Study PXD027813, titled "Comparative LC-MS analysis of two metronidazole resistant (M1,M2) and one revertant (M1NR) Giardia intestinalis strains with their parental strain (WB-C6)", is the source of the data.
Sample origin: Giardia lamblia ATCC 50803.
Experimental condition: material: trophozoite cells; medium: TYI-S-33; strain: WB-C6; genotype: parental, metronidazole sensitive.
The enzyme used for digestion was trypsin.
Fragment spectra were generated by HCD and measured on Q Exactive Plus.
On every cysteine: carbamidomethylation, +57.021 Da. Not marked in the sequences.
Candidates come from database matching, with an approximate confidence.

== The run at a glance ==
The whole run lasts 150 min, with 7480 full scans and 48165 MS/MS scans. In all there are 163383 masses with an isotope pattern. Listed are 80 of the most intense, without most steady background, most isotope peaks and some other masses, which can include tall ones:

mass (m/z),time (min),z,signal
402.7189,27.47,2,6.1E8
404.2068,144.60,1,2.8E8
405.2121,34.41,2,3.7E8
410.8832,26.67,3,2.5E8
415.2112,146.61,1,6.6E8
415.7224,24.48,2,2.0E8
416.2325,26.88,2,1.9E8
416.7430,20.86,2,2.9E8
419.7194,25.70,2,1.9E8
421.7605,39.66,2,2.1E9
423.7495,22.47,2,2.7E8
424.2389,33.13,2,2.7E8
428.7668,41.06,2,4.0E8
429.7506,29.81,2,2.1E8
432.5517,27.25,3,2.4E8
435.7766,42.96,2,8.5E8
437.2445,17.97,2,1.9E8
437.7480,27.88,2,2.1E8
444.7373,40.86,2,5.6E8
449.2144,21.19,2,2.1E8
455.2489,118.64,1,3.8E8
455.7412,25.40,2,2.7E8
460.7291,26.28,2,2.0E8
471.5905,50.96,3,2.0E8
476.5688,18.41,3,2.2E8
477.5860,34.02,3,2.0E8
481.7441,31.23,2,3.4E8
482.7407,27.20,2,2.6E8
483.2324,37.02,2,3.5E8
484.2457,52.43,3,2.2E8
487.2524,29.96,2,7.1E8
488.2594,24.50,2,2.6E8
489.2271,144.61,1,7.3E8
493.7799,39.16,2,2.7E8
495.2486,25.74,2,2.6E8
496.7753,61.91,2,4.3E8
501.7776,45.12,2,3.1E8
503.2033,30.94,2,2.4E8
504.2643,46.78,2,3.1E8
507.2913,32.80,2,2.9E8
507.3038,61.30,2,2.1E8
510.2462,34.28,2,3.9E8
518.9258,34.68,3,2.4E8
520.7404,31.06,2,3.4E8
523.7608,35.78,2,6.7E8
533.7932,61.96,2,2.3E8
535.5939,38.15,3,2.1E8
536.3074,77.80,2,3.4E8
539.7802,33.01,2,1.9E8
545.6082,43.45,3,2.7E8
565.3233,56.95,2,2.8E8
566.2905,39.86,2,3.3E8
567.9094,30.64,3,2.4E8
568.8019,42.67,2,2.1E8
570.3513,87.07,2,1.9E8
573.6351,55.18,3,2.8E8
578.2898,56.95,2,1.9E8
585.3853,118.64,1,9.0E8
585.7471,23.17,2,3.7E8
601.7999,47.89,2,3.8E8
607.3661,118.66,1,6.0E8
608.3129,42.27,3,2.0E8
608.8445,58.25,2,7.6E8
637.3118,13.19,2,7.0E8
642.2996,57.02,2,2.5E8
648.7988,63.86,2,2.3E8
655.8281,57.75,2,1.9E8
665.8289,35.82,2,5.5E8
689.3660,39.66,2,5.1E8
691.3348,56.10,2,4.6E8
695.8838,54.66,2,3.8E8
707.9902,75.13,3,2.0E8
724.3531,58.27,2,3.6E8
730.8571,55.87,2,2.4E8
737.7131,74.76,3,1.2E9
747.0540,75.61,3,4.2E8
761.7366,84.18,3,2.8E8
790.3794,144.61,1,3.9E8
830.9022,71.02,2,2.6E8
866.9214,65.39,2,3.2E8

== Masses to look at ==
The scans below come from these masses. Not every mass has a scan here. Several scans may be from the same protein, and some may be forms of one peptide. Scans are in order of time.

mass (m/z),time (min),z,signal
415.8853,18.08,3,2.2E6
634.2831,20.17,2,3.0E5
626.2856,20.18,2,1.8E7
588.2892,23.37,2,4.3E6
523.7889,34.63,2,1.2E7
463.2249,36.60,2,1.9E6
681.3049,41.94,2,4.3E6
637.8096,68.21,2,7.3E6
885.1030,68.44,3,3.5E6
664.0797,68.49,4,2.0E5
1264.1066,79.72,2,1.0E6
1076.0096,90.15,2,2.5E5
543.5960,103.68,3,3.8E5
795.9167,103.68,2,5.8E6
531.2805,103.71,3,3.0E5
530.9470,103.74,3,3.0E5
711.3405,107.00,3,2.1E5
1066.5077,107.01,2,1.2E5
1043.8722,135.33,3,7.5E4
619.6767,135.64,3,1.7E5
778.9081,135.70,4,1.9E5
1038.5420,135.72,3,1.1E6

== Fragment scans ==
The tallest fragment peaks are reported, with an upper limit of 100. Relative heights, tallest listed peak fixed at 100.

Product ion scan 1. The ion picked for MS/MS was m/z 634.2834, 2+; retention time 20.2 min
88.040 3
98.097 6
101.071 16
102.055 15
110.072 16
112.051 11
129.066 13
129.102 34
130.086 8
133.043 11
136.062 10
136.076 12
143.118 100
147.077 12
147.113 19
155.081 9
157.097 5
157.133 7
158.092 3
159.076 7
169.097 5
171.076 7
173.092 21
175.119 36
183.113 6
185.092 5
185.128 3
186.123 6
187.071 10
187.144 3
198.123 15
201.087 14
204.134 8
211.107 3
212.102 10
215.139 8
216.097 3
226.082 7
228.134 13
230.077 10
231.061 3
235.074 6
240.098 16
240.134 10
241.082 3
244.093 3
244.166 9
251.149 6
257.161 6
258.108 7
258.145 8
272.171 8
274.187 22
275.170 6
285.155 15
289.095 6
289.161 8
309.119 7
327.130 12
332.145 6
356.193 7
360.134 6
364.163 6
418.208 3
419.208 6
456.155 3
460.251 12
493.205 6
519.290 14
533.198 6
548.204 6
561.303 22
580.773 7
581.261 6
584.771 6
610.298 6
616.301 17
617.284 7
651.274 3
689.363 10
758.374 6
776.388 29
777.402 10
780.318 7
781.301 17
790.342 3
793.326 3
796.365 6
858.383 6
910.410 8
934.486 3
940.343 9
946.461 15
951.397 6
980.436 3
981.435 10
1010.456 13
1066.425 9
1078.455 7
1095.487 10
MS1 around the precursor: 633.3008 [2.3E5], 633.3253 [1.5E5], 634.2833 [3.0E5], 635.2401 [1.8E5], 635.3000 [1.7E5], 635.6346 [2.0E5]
Interpreted peaks: 175.119 y1, 274.187 y2, 460.251 y4, 561.303 y5, 689.363 y6, 776.388 y7, 1010.456 y9, 258.108 b2, 158.092 y1-NH3, 257.161 y2-NH3, 758.374 y7-H2O, 946.461 y9-CH4SO, 240.098 b2-H2O, 241.082 b2-NH3, 327.130 b3-H2O, 102.055 a1, 101.071 Imm-Q
Best hit: EQSM(ox)SQTGEVR, 0.99
From: Uncharacterized protein (GL50803_0017249, A8BAF5)

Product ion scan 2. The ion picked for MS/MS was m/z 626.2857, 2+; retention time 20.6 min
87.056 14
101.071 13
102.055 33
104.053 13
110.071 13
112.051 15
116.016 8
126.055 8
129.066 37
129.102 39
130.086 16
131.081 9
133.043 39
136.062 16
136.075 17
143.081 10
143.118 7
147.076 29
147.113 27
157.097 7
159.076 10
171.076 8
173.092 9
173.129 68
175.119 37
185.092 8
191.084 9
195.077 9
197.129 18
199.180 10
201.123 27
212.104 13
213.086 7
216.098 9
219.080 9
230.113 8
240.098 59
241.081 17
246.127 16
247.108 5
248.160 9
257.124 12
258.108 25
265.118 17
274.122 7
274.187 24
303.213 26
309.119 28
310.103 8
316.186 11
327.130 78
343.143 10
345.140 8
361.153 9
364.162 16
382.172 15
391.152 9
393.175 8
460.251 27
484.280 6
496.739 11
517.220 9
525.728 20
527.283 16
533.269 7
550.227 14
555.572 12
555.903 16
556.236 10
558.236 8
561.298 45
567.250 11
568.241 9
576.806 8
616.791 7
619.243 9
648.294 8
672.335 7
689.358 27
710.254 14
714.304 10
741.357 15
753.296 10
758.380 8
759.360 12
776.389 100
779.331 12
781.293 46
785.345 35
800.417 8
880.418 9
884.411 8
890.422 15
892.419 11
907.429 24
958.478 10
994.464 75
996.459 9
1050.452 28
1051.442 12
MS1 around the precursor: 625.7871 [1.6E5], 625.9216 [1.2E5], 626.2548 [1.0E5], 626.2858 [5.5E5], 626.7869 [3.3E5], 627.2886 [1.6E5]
Relative to scan 1, this peptide measures about 16.00 Da lighter. Recurring here: scan 1's b2, y1, y2, y4, y5, y6 and y7. Moved by the same mass: that scan's y9 to 994.464.
Interpreted peaks: 175.119 y1, 274.187 y2, 460.251 y4, 561.298 y5, 689.358 y6, 776.389 y7, 907.429 y8, 994.464 y9, 258.108 b2, 345.140 b3, 672.335 y6-NH3, 758.380 y7-H2O, 759.360 y7-NH3, 240.098 b2-H2O, 241.081 b2-NH3, 327.130 b3-H2O, 102.055 a1, 230.113 a2, 101.071 Imm-Q, 104.053 Imm-M
Best hit: EQSMSQTGEVR, 0.99
From: Uncharacterized protein (GL50803_0017249, A8BAF5)

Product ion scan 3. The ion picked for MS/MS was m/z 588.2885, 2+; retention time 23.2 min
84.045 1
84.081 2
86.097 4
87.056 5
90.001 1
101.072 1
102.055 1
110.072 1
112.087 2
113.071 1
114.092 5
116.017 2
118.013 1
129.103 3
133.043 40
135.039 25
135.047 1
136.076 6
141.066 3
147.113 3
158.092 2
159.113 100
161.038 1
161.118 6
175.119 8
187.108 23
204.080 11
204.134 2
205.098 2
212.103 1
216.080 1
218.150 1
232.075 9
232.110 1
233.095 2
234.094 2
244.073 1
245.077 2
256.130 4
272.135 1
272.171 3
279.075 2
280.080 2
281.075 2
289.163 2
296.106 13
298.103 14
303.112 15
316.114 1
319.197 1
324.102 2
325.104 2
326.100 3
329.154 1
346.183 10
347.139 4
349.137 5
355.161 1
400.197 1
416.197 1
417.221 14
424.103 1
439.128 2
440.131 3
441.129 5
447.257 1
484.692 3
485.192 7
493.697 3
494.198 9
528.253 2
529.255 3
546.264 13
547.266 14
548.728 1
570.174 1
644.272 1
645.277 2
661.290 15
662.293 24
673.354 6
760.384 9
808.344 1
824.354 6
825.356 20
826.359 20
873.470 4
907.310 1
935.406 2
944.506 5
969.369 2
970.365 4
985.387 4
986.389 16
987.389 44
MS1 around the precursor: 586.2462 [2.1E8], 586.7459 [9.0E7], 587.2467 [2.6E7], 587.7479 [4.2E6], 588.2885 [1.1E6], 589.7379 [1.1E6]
Interpreted peaks: 147.113 y1, 218.150 y2, 319.197 y3, 447.257 y4, 673.354 y6, 760.384 y7, 873.470 y8, 944.506 y9, 232.075 b2, 303.112 b3, 416.197 b4, 129.103 y1-H2O, 133.043 a1, 204.080 a2, 84.045 Imm-E-H2O, 84.081 Imm-K-NH3, 86.097 Imm-L/I, 101.072 Imm-Q, 102.055 Imm-E
Best hit: CAALSPEQTAK, 0.90
From: Uncharacterized protein (GL50803_0017249, A8BAF5)

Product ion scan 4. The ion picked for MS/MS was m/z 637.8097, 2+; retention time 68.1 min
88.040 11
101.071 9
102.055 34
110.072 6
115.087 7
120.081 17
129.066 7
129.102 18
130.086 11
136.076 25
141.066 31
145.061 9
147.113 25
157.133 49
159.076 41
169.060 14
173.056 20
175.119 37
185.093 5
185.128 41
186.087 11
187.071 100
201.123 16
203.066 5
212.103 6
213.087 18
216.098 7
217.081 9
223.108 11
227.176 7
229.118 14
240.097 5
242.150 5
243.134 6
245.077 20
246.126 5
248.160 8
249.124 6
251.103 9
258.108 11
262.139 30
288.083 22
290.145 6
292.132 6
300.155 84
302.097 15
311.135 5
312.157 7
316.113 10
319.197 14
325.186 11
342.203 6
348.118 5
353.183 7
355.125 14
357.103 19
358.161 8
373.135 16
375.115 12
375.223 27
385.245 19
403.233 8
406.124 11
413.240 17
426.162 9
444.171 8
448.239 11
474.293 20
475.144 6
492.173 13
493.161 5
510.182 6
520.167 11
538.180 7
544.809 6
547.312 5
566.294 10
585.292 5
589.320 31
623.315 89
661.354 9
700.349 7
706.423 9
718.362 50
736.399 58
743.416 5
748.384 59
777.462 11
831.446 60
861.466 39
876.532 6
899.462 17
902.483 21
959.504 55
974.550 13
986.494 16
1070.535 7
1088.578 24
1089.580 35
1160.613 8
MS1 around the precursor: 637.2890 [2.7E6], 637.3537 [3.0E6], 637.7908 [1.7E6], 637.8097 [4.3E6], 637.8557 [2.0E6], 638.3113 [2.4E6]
Interpreted peaks: 147.113 y1, 262.139 y2, 375.223 y3, 474.293 y4, 589.320 y5, 718.362 y6, 831.446 y7, 902.483 y8, 959.504 y9, 187.071 b2, 316.113 b3, 373.135 b4, 444.171 b5, 129.102 y1-H2O, 130.086 y1-NH3, 700.349 y6-H2O, 1070.535 y10-H2O, 169.060 b2-H2O, 355.125 b4-H2O, 426.162 b5-H2O, 159.076 a2, 240.097 internal-EGA-H2O, 242.150 internal-GAL, 258.108 internal-EGA, 302.097 internal-DEG, 358.161 internal-LED, 88.040 Imm-D, 102.055 Imm-E
Best hit: ADEGALEDVLDK, 0.99
From: Uncharacterized protein (GL50803_0017249, A8BAF5)
Probable second peptide in the scan: LADLLSNVEATK (2+, m/z 637.35): 185.128 b2, 248.160 y2, 300.155 b3, 319.197 y3, 413.240 b4, 448.239 y4, 547.312 y5, 661.354 y6, 748.384 y7, 861.466 y8, 974.550 y9, 1089.580 y10, 1160.613 y11

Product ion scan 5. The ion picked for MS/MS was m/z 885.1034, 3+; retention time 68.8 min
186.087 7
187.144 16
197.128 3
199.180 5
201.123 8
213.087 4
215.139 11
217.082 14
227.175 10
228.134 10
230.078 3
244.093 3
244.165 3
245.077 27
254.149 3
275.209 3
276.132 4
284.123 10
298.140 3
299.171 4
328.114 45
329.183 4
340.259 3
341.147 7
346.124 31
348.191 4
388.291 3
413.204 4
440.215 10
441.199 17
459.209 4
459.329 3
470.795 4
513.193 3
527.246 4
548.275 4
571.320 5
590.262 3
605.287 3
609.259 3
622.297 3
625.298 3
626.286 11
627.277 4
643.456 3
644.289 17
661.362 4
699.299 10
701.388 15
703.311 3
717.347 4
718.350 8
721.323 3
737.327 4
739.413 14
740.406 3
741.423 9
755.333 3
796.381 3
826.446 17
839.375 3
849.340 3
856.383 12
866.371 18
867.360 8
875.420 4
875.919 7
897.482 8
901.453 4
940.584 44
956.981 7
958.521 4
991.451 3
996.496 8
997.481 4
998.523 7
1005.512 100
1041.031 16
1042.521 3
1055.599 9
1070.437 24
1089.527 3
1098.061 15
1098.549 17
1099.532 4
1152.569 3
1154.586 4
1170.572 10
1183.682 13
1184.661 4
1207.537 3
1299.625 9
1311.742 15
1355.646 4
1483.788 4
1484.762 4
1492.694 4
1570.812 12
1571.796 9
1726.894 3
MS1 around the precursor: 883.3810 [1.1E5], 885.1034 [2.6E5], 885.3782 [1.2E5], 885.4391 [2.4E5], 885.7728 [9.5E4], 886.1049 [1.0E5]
Interpreted peaks: 275.209 y2, 388.291 y3, 459.329 y4, 643.456 y6, 940.584 y9, 470.795 y9(2+), 1055.599 y10, 1183.682 y12, 1311.742 y14, 1483.788 y16, 1570.812 y17, 1726.894 y19, 956.981 y21(2+), 1005.512 y22(2+), 1041.031 y23(2+), 1098.061 y24(2+), 1154.586 y25(2+), 245.077 b2, 346.124 b3, 459.209 b4, 644.289 b6, 826.446 y18-H2O(2+), 996.496 y22-H2O(2+), 1089.527 y24-NH3(2+), 328.114 b3-H2O, 441.199 b4-H2O, 626.286 b6-H2O, 217.082 a2, 186.087 internal-NA, 187.144 internal-TI-CO, 197.128 internal-TI-H2O, 213.087 internal-DP, 215.139 internal-TI, 228.134 internal-IN, 230.078 internal-GDG, 244.093 internal-GEG, 284.123 internal-PGE, 298.140 internal-PAE, 299.171 internal-INA, 329.183 internal-TIN, 341.147 internal-PGEG, 440.215 internal-PGEGV, 527.246 internal-PGEGVS
Best hit: DETINAPGEGVSGDGAGADPAELAALKK, 0.99
From: Uncharacterized protein (GL50803_0017249, A8BAF5)
Probable second peptide in the scan: ILLEEGDTASPAPDALR (2+, m/z 884.46): 227.175 b2, 340.259 b3, 571.320 y5, 739.413 y7, 897.482 y9, 998.523 y10, 1170.572 y12, 1299.625 y13

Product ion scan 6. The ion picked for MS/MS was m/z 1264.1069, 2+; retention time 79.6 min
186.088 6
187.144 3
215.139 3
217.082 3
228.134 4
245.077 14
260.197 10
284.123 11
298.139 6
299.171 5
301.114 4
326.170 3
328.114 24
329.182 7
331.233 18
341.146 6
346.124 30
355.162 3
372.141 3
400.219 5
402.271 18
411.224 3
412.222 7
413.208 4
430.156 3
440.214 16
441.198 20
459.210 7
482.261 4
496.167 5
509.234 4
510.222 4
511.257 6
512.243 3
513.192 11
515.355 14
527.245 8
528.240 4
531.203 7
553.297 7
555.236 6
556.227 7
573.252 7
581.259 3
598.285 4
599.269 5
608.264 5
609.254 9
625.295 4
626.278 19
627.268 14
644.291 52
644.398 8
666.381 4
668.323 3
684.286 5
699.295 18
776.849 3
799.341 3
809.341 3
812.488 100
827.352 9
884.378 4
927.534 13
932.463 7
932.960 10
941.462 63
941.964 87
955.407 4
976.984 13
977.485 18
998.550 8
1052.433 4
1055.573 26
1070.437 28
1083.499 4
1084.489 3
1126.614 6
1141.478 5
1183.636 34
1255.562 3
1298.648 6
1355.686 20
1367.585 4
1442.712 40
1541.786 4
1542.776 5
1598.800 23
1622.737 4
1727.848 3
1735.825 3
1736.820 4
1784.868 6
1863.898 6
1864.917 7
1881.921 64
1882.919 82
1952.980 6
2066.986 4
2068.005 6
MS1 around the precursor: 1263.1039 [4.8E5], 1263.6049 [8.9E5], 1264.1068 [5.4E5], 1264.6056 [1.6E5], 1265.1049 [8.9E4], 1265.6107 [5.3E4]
Interpreted peaks: 260.197 y2, 331.233 y3, 402.271 y4, 515.355 y5, 644.398 y6, 812.488 y8, 998.550 y10, 1055.573 y11, 1126.614 y12, 1183.636 y13, 1298.648 y14, 1355.686 y15, 1442.712 y16, 1541.786 y17, 1598.800 y18, 1727.848 y19, 1784.868 y20, 1881.921 y21, 941.462 y21(2+), 976.984 y22(2+), 2066.986 y23, 245.077 b2, 346.124 b3, 459.210 b4, 573.252 b5, 644.291 b6, 1083.499 b11, 1863.898 y21-H2O, 932.463 y21-H2O(2+), 932.960 y21-NH3(2+), 328.114 b3-H2O, 441.198 b4-H2O, 555.236 b5-H2O, 556.227 b5-NH3, 626.278 b6-H2O, 627.268 b6-NH3, 217.082 a2, 186.088 internal-NA, 187.144 internal-TI-CO, 215.139 internal-TI, 228.134 internal-IN, 284.123 internal-PGE, 298.139 internal-PAE, 299.171 internal-INA, 301.114 internal-GDGA, 329.182 internal-TIN, 341.146 internal-PGEG, 355.162 internal-APGE, 400.219 internal-TINA, 411.224 internal-PAEL, 440.214 internal-PGEGV, 482.261 internal-PAELA, 527.245 internal-PGEGVS, 553.297 internal-PAELAA, 941.964 y21(2+) M+1, 977.485 y22(2+) M+1, 1864.917 y21-H2O M+1, 1882.919 y21 M+1, 2068.005 y23 M+1
Best hit: DETINAPGEGVSGDGAGADPAELAALK with an M+2 precursor, 0.99
From: Uncharacterized protein (GL50803_0017249, A8BAF5)

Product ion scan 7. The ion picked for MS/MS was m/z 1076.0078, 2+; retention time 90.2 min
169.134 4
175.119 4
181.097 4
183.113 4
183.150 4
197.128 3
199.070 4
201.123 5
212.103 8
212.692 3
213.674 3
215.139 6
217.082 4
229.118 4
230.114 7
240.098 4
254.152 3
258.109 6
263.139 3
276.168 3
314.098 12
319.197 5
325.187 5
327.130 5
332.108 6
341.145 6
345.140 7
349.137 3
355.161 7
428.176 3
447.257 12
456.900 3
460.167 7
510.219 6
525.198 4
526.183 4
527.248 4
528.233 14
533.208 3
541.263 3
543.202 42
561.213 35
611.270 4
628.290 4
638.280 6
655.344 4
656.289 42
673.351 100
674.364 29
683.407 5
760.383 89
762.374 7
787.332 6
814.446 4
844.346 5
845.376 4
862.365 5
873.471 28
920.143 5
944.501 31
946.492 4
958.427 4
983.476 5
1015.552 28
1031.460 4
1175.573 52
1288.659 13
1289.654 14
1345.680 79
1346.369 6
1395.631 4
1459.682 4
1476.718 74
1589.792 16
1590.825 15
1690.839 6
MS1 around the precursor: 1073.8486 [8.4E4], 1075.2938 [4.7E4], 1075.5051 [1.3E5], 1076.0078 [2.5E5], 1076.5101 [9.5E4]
Interpreted peaks: 319.197 y3, 447.257 y4, 673.351 y6, 760.383 y7, 873.471 y8, 944.501 y9, 1015.552 y10, 1175.573 y11, 1288.659 y12, 1345.680 y13, 1476.718 y14, 1589.792 y15, 1690.839 y16, 332.108 b3, 460.167 b4, 561.213 b5, 862.365 b8, 201.123 y2-NH3, 655.344 y6-H2O, 314.098 b3-H2O, 543.202 b5-H2O, 656.289 b6-H2O, 787.332 b7-H2O, 844.346 b8-H2O, 958.427 b9-NH3, 197.128 internal-TI-H2O, 199.070 internal-SE-H2O, 212.103 internal-QT-H2O, 215.139 internal-TI, 217.082 internal-SE, 230.114 internal-QT, 240.098 internal-EQ-H2O, 258.109 internal-EQ, 327.130 internal-SEQ-H2O, 345.140 internal-SEQ, 355.161 internal-PEQ, 527.248 internal-PEQTA, 1289.654 y12 M+1
Best hit: DSEQTIMGLCAALSPEQTAK with an M+1 precursor, 0.99
From: Uncharacterized protein (GL50803_0017249, A8BAF5)

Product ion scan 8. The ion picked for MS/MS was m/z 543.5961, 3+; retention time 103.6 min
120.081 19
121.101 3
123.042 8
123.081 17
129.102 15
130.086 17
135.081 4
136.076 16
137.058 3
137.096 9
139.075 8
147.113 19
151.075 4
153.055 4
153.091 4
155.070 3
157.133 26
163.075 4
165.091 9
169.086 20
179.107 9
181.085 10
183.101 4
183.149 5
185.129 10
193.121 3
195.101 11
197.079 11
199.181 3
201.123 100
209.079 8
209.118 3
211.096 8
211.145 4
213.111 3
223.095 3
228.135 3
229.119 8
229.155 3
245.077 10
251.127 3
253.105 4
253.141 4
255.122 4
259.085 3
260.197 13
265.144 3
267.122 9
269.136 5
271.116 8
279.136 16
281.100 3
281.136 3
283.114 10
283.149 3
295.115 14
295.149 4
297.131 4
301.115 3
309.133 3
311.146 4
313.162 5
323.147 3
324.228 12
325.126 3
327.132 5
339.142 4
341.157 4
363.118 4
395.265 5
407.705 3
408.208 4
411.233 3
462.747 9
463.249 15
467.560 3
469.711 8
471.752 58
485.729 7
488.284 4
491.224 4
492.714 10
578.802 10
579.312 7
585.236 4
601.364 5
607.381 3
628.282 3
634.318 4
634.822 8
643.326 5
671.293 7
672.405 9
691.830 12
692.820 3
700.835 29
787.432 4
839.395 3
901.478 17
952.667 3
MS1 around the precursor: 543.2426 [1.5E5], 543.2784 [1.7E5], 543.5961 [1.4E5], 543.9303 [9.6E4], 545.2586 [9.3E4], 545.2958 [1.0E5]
Interpreted peaks: 147.113 y1, 260.197 y2, 607.381 y5, 578.802 y10(2+), 643.326 y11(2+), 700.835 y12(2+), 467.560 y12(3+), 229.119 b2, 129.102 y1-H2O, 130.086 y1-NH3, 634.318 y11-H2O(2+), 691.830 y12-H2O(2+), 201.123 a2, 136.076 Imm-Y
Best hit: DLDEVDPSLYAILK plus a calcium ion in place of two protons (+37.947 Da), site not determined, 0.40
From: Uncharacterized protein (GL50803_0017249, A8BAF5), if the peptide is right

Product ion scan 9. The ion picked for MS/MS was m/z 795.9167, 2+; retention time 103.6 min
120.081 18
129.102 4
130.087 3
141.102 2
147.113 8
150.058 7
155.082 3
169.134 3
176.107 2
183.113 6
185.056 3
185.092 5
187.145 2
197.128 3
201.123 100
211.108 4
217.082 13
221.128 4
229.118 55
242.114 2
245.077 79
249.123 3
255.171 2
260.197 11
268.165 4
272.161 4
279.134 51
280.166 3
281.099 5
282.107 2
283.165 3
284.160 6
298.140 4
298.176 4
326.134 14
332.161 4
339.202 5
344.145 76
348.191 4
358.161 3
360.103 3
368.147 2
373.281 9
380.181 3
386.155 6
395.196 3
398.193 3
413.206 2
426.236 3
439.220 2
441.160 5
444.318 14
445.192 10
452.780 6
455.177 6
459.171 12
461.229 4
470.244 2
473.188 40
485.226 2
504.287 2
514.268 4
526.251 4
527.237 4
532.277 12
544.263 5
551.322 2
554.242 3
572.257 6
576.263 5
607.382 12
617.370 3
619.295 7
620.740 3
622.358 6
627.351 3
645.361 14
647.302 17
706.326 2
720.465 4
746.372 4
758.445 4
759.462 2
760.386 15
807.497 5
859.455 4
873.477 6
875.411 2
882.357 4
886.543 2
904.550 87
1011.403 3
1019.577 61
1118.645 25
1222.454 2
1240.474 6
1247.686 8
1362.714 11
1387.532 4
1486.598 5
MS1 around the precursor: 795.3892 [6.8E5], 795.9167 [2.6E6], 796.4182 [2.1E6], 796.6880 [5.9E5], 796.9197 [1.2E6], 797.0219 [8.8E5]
Interpreted peaks: 147.113 y1, 260.197 y2, 373.281 y3, 444.318 y4, 607.382 y5, 720.465 y6, 807.497 y7, 904.550 y8, 452.780 y8(2+), 1019.577 y9, 1118.645 y10, 1247.686 y11, 1362.714 y12, 229.118 b2, 344.145 b3, 473.188 b4, 572.257 b5, 129.102 y1-H2O, 130.087 y1-NH3, 886.543 y8-H2O, 211.108 b2-H2O, 326.134 b3-H2O, 455.177 b4-H2O, 554.242 b5-H2O, 201.123 a2, 445.192 a4, 544.263 a5, 185.092 internal-PS, 217.082 internal-DE-CO, 245.077 internal-DE, 280.166 internal-PSL-H2O, 298.176 internal-PSL, 348.191 internal-LYA, 358.161 internal-LDE, 413.206 internal-DPSL, 459.171 internal-DEVD, 532.277 internal-PSLYA, 645.361 internal-PSLYAI
Best hit: DLDEVDPSLYAILK, 0.99
From: Uncharacterized protein (GL50803_0017249, A8BAF5)

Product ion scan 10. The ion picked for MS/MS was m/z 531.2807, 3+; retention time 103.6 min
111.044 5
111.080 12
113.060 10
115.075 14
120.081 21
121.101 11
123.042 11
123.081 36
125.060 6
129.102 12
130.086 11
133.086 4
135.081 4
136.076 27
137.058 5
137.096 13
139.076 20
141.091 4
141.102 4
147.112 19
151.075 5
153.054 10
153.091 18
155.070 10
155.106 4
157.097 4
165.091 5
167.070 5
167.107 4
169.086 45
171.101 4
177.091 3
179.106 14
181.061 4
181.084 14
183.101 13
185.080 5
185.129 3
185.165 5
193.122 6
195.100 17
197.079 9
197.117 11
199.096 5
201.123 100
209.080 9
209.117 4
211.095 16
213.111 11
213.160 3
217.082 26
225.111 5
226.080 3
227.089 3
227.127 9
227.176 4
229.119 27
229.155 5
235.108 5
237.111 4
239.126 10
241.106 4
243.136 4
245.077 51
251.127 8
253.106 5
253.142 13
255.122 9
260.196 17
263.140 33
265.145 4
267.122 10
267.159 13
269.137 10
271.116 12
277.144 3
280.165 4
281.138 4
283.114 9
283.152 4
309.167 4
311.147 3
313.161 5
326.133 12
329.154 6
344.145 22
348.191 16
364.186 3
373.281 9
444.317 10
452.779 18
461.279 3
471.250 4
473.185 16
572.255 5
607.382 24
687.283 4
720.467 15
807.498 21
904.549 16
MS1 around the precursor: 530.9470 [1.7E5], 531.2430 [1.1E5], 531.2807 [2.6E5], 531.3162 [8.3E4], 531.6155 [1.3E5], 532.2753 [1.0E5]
Interpreted peaks: 147.112 y1, 260.196 y2, 373.281 y3, 444.317 y4, 607.382 y5, 720.467 y6, 807.498 y7, 904.549 y8, 452.779 y8(2+), 229.119 b2, 344.145 b3, 473.185 b4, 572.255 b5, 687.283 b6, 129.102 y1-H2O, 130.086 y1-NH3, 326.133 b3-H2O, 201.123 a2, 348.191 internal-LYA, 364.186 internal-SLY, 461.279 internal-LYAI, 136.076 Imm-Y
Best hit: DLDEVDPSLYAILK with an M+1 precursor, 0.99
From: Uncharacterized protein (GL50803_0017249, A8BAF5)

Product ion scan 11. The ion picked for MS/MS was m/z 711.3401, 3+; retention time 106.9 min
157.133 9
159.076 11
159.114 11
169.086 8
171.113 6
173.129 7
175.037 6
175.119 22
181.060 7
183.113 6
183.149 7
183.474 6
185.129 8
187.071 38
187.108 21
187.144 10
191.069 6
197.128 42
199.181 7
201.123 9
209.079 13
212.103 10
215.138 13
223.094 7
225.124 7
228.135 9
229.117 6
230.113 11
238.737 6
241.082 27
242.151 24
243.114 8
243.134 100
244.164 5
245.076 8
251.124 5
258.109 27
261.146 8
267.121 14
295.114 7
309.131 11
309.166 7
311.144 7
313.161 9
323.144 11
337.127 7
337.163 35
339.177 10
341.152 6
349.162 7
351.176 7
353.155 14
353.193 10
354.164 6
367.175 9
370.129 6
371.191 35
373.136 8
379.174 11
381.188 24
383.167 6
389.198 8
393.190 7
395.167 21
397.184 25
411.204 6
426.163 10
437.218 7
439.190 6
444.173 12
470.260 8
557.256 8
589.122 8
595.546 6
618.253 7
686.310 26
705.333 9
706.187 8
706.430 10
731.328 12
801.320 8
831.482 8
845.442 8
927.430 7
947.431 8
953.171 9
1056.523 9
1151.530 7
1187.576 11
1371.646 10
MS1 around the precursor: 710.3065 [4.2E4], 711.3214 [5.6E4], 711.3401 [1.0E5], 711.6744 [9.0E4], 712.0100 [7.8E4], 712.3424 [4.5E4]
Relative to scan 4, this peptide measures about 857.39 Da heavier. Recurring here: scan 4's b2, b4 and b5.
Interpreted peaks: 261.146 y2, 389.198 y3, 187.071 b2, 373.136 b4, 444.173 b5, 557.256 b6, 686.310 b7, 801.320 b8, 1371.646 b13, 243.134 y2-H2O, 371.191 y3-H2O, 426.163 b5-H2O, 927.430 b17-H2O(2+), 159.076 a2, 705.333 p-H2O(3+), 242.151 internal-GAL, 258.109 internal-EGA
Best hit: ADEGALEDVLDKDMQIQEL, 0.99
From: Uncharacterized protein (GL50803_0017249, A8BAF5)

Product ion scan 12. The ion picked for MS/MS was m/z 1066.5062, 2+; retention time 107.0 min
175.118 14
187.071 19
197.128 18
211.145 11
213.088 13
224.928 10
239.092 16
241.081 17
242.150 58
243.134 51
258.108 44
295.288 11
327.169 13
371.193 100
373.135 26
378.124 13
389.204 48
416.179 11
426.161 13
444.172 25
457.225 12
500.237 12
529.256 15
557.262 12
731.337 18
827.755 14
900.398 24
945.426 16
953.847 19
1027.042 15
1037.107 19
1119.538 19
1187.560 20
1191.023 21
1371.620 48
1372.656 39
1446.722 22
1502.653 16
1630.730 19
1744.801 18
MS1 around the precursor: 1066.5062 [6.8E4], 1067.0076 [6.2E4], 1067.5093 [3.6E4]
The same neutral mass as scan 11, in a different charge state and at about the same time. The peaks in common include scan 11's b2, b4, b5, b6, b13 and y3.
Interpreted peaks: 389.204 y3, 1119.538 y9, 1446.722 y12, 187.071 b2, 373.135 b4, 444.172 b5, 557.262 b6, 900.398 b9, 1371.620 b13, 1502.653 b14, 1630.730 b15, 243.134 y2-H2O, 371.193 y3-H2O, 426.161 b5-H2O, 416.179 a5, 242.150 internal-QI, 258.108 internal-QE
Best hit: ADEGALEDVLDKDMQIQEL, 0.99
From: Uncharacterized protein (GL50803_0017249, A8BAF5)

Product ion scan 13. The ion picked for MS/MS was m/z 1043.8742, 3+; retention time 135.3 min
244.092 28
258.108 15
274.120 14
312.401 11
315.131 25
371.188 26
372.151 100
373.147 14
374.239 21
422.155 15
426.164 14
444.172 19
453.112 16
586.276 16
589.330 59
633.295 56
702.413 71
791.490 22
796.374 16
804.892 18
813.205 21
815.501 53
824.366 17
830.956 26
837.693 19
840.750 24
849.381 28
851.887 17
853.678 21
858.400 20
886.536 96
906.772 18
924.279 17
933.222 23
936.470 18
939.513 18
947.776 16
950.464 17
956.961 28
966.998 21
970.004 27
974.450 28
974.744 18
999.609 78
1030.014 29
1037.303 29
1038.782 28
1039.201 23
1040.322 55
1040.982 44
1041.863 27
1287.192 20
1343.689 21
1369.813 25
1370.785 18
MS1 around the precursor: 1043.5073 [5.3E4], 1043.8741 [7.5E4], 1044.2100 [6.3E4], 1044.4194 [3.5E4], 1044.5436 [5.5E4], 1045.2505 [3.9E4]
Interpreted peaks: 374.239 y3, 589.330 y5, 702.413 y6, 815.501 y7, 886.536 y8, 999.609 y9, 1369.813 y12, 444.172 b5, 426.164 b5-H2O, 258.108 internal-EGA
Best hit: ADEGALEDVLDKDM(ox)QIQELLAIISQLNK with an M+1 precursor, 0.90
From: Uncharacterized protein (GL50803_0017249, A8BAF5)

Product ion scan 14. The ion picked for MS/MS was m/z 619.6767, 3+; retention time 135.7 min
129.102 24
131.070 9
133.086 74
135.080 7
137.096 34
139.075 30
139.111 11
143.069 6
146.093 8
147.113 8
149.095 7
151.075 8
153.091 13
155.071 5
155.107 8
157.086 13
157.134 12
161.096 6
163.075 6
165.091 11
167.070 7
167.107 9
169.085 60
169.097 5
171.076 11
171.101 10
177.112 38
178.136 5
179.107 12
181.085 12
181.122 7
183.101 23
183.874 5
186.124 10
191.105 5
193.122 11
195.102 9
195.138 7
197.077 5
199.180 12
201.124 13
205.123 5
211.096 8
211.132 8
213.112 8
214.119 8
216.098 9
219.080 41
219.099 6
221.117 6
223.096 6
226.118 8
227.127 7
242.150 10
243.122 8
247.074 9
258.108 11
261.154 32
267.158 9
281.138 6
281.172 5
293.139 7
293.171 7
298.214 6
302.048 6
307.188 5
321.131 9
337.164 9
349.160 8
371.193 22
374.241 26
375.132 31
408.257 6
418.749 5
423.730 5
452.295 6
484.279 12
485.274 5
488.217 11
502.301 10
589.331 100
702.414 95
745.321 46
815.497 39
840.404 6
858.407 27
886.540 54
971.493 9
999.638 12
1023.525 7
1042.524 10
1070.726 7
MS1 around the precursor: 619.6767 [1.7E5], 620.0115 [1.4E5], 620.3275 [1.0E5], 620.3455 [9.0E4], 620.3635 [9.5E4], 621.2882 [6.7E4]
Interpreted peaks: 147.113 y1, 261.154 y2, 374.241 y3, 502.301 y4, 589.331 y5, 702.414 y6, 815.497 y7, 408.257 y7(2+), 886.540 y8, 999.638 y9, 247.074 b2, 375.132 b3, 488.217 b4, 745.321 b6, 858.407 b7, 971.493 b8, 1042.524 b9, 129.102 y1-H2O, 179.107 y3-NH3(2+), 485.274 y4-NH3, 840.404 b7-H2O, 219.080 a2, 201.124 internal-IS, 216.098 internal-SQ, 242.150 internal-QI, 258.108 internal-QE, 298.214 internal-LLA, 371.193 internal-IQE, 484.279 internal-IQEL
Best hit: DMQIQELLAIISQLNK, 0.99
From: Uncharacterized protein (GL50803_0017249, A8BAF5)

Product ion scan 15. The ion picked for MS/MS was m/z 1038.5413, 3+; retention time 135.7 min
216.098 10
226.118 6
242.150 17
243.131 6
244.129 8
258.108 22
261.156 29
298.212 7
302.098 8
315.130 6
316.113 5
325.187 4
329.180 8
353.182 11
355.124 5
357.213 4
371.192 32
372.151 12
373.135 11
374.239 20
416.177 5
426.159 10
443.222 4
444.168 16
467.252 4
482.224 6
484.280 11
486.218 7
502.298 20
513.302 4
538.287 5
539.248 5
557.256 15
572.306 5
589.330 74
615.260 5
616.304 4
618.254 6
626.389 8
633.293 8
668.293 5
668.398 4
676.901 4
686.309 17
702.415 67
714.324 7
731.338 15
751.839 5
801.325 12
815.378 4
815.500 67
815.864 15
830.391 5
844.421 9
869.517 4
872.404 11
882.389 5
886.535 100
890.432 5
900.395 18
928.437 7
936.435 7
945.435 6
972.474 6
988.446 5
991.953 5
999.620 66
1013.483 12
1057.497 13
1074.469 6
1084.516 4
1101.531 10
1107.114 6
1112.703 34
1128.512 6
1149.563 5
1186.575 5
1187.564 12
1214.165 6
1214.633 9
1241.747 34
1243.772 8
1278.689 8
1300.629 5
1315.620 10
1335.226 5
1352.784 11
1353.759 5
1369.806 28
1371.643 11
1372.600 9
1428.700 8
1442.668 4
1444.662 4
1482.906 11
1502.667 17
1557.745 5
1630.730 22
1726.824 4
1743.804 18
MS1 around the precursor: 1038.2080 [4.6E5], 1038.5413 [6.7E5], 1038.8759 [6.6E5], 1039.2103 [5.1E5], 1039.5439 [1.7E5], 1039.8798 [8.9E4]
Interpreted peaks: 261.156 y2, 374.239 y3, 502.298 y4, 589.330 y5, 702.415 y6, 815.500 y7, 886.535 y8, 999.620 y9, 1112.703 y10, 1241.747 y11, 1369.806 y12, 1107.114 y19(2+), 1214.165 y21(2+), 1278.689 y22(2+), 1335.226 y23(2+), 316.113 b3, 373.135 b4, 444.168 b5, 557.256 b6, 801.325 b8, 900.395 b9, 1013.483 b10, 1128.512 b11, 1502.667 b14, 751.839 b14(2+), 1630.730 b15, 815.864 b15(2+), 1743.804 b16, 872.404 b16(2+), 936.435 b17(2+), 1057.497 b19(2+), 1149.563 b21(2+), 244.129 y2-NH3, 357.213 y3-NH3, 572.306 y5-NH3, 869.517 y8-NH3, 1352.784 y12-NH3, 355.124 b4-H2O, 426.159 b5-H2O, 539.248 b6-H2O, 668.293 b7-H2O, 882.389 b9-H2O, 991.953 b18-H2O(2+), 416.177 a5, 216.098 internal-SQ, 242.150 internal-QI, 258.108 internal-QE, 298.212 internal-LLA, 302.098 internal-DEG, 329.180 internal-ISQ, 353.182 internal-IQE-H2O, 371.192 internal-IQE, 443.222 internal-SQLN, 484.280 internal-IQEL
Best hit: ADEGALEDVLDKDMQIQELLAIISQLNK with an M+1 precursor, 0.99
From: Uncharacterized protein (GL50803_0017249, A8BAF5)

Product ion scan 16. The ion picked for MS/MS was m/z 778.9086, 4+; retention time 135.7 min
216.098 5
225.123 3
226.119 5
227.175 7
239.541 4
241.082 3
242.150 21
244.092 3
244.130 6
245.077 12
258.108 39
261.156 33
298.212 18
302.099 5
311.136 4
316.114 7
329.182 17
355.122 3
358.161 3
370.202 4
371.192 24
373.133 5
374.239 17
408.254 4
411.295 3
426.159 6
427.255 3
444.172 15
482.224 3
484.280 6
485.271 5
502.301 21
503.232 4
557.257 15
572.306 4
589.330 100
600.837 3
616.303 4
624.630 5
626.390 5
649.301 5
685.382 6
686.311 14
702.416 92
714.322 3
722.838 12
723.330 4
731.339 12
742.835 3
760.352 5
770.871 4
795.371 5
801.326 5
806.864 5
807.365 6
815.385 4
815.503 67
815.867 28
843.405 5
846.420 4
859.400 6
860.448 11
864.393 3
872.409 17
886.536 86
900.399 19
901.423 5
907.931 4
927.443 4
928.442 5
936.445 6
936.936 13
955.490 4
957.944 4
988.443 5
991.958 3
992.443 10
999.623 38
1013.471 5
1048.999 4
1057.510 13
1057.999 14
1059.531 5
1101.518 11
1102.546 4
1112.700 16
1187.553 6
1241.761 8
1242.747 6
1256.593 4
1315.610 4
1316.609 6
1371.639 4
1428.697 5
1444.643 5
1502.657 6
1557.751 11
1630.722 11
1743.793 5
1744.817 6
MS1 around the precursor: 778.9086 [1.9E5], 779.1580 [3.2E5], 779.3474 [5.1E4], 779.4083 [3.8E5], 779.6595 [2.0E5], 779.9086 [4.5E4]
Relative to scan 11, the neutral mass is about 980.61 Da heavier. The peaks in common include scan 11's b4, b5, b6, b7, b8 and b13. Moved by the same mass: scan 11's y2 to 1241.761 (y11 here).
Interpreted peaks: 261.156 y2, 374.239 y3, 502.301 y4, 589.330 y5, 702.416 y6, 815.503 y7, 408.254 y7(2+), 886.536 y8, 999.623 y9, 1112.700 y10, 1241.761 y11, 316.114 b3, 373.133 b4, 444.172 b5, 557.257 b6, 686.311 b7, 801.326 b8, 900.399 b9, 1013.471 b10, 1256.593 b12, 1371.639 b13, 1502.657 b14, 1630.722 b15, 815.867 b15(2+), 1743.793 b16, 872.409 b16(2+), 936.445 b17(2+), 1057.510 b19(2+), 244.130 y2-NH3, 485.271 y4-NH3, 572.306 y5-NH3, 685.382 y6-NH3, 355.122 b4-H2O, 426.159 b5-H2O, 742.835 b14-H2O(2+), 806.864 b15-H2O(2+), 807.365 b15-NH3(2+), 927.443 b17-H2O(2+), 991.958 b18-H2O(2+), 992.443 b18-NH3(2+), 1048.999 b19-NH3(2+), 216.098 internal-SQ, 227.175 internal-LL, 242.150 internal-QI, 245.077 internal-DE, 258.108 internal-QE, 298.212 internal-LLA, 302.099 internal-DEG, 329.182 internal-ISQ, 358.161 internal-LED, 371.192 internal-IQE, 411.295 internal-LLAI, 427.255 internal-ELLA, 484.280 internal-IQEL, 503.232 internal-KDMQ
Best hit: ADEGALEDVLDKDMQIQELLAIISQLNK, 0.99
From: Uncharacterized protein (GL50803_0017249, A8BAF5)

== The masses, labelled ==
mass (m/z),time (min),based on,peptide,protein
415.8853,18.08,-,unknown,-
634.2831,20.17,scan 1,EQSM(ox)SQTGEVR,Uncharacterized protein (A8BAF5)
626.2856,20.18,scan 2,EQSMSQTGEVR,Uncharacterized protein (A8BAF5)
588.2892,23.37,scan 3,CAALSPEQTAK,Uncharacterized protein (A8BAF5)
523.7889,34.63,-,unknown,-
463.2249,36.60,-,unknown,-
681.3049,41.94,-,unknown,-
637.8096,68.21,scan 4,ADEGALEDVLDK,Uncharacterized protein (A8BAF5)
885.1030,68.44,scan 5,DETINAPGEGVSGDGAGADPAELAALKK,Uncharacterized protein (A8BAF5)
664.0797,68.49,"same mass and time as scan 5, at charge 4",DETINAPGEGVSGDGAGADPAELAALKK,Uncharacterized protein (A8BAF5)
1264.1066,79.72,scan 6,DETINAPGEGVSGDGAGADPAELAALK with an M+2 precursor,Uncharacterized protein (A8BAF5)
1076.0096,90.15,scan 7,DSEQTIMGLCAALSPEQTAK with an M+1 precursor,Uncharacterized protein (A8BAF5)
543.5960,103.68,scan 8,DLDEVDPSLYAILK + a calcium ion in place of two protons (+37.947 Da) (site open) (only a guess),"Uncharacterized protein (A8BAF5), if the peptide is right"
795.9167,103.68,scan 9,DLDEVDPSLYAILK,Uncharacterized protein (A8BAF5)
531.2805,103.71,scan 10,DLDEVDPSLYAILK with an M+1 precursor,Uncharacterized protein (A8BAF5)
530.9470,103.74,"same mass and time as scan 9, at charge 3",DLDEVDPSLYAILK,Uncharacterized protein (A8BAF5)
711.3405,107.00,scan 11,ADEGALEDVLDKDMQIQEL,Uncharacterized protein (A8BAF5)
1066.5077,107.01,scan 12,ADEGALEDVLDKDMQIQEL,Uncharacterized protein (A8BAF5)
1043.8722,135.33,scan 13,ADEGALEDVLDKDM(ox)QIQELLAIISQLNK with an M+1 precursor,Uncharacterized protein (A8BAF5)
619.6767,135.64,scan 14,DMQIQELLAIISQLNK,Uncharacterized protein (A8BAF5)
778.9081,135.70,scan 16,ADEGALEDVLDKDMQIQELLAIISQLNK,Uncharacterized protein (A8BAF5)
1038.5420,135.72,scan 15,ADEGALEDVLDKDMQIQELLAIISQLNK with an M+1 precursor,Uncharacterized protein (A8BAF5)

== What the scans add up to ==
- Scans 1, 2, 3, 4, 5, 6, 7, 9, 10, 11, 12, 13, 14, 15 and 16: 10 peptides of Uncharacterized protein (GL50803_0017249, A8BAF5). These scans cover residues 1398-1425, 1447-1474, 1509-1519, 1527-1546 and 1551-1564 of its 1675 residues. Scan 8 may belong here too.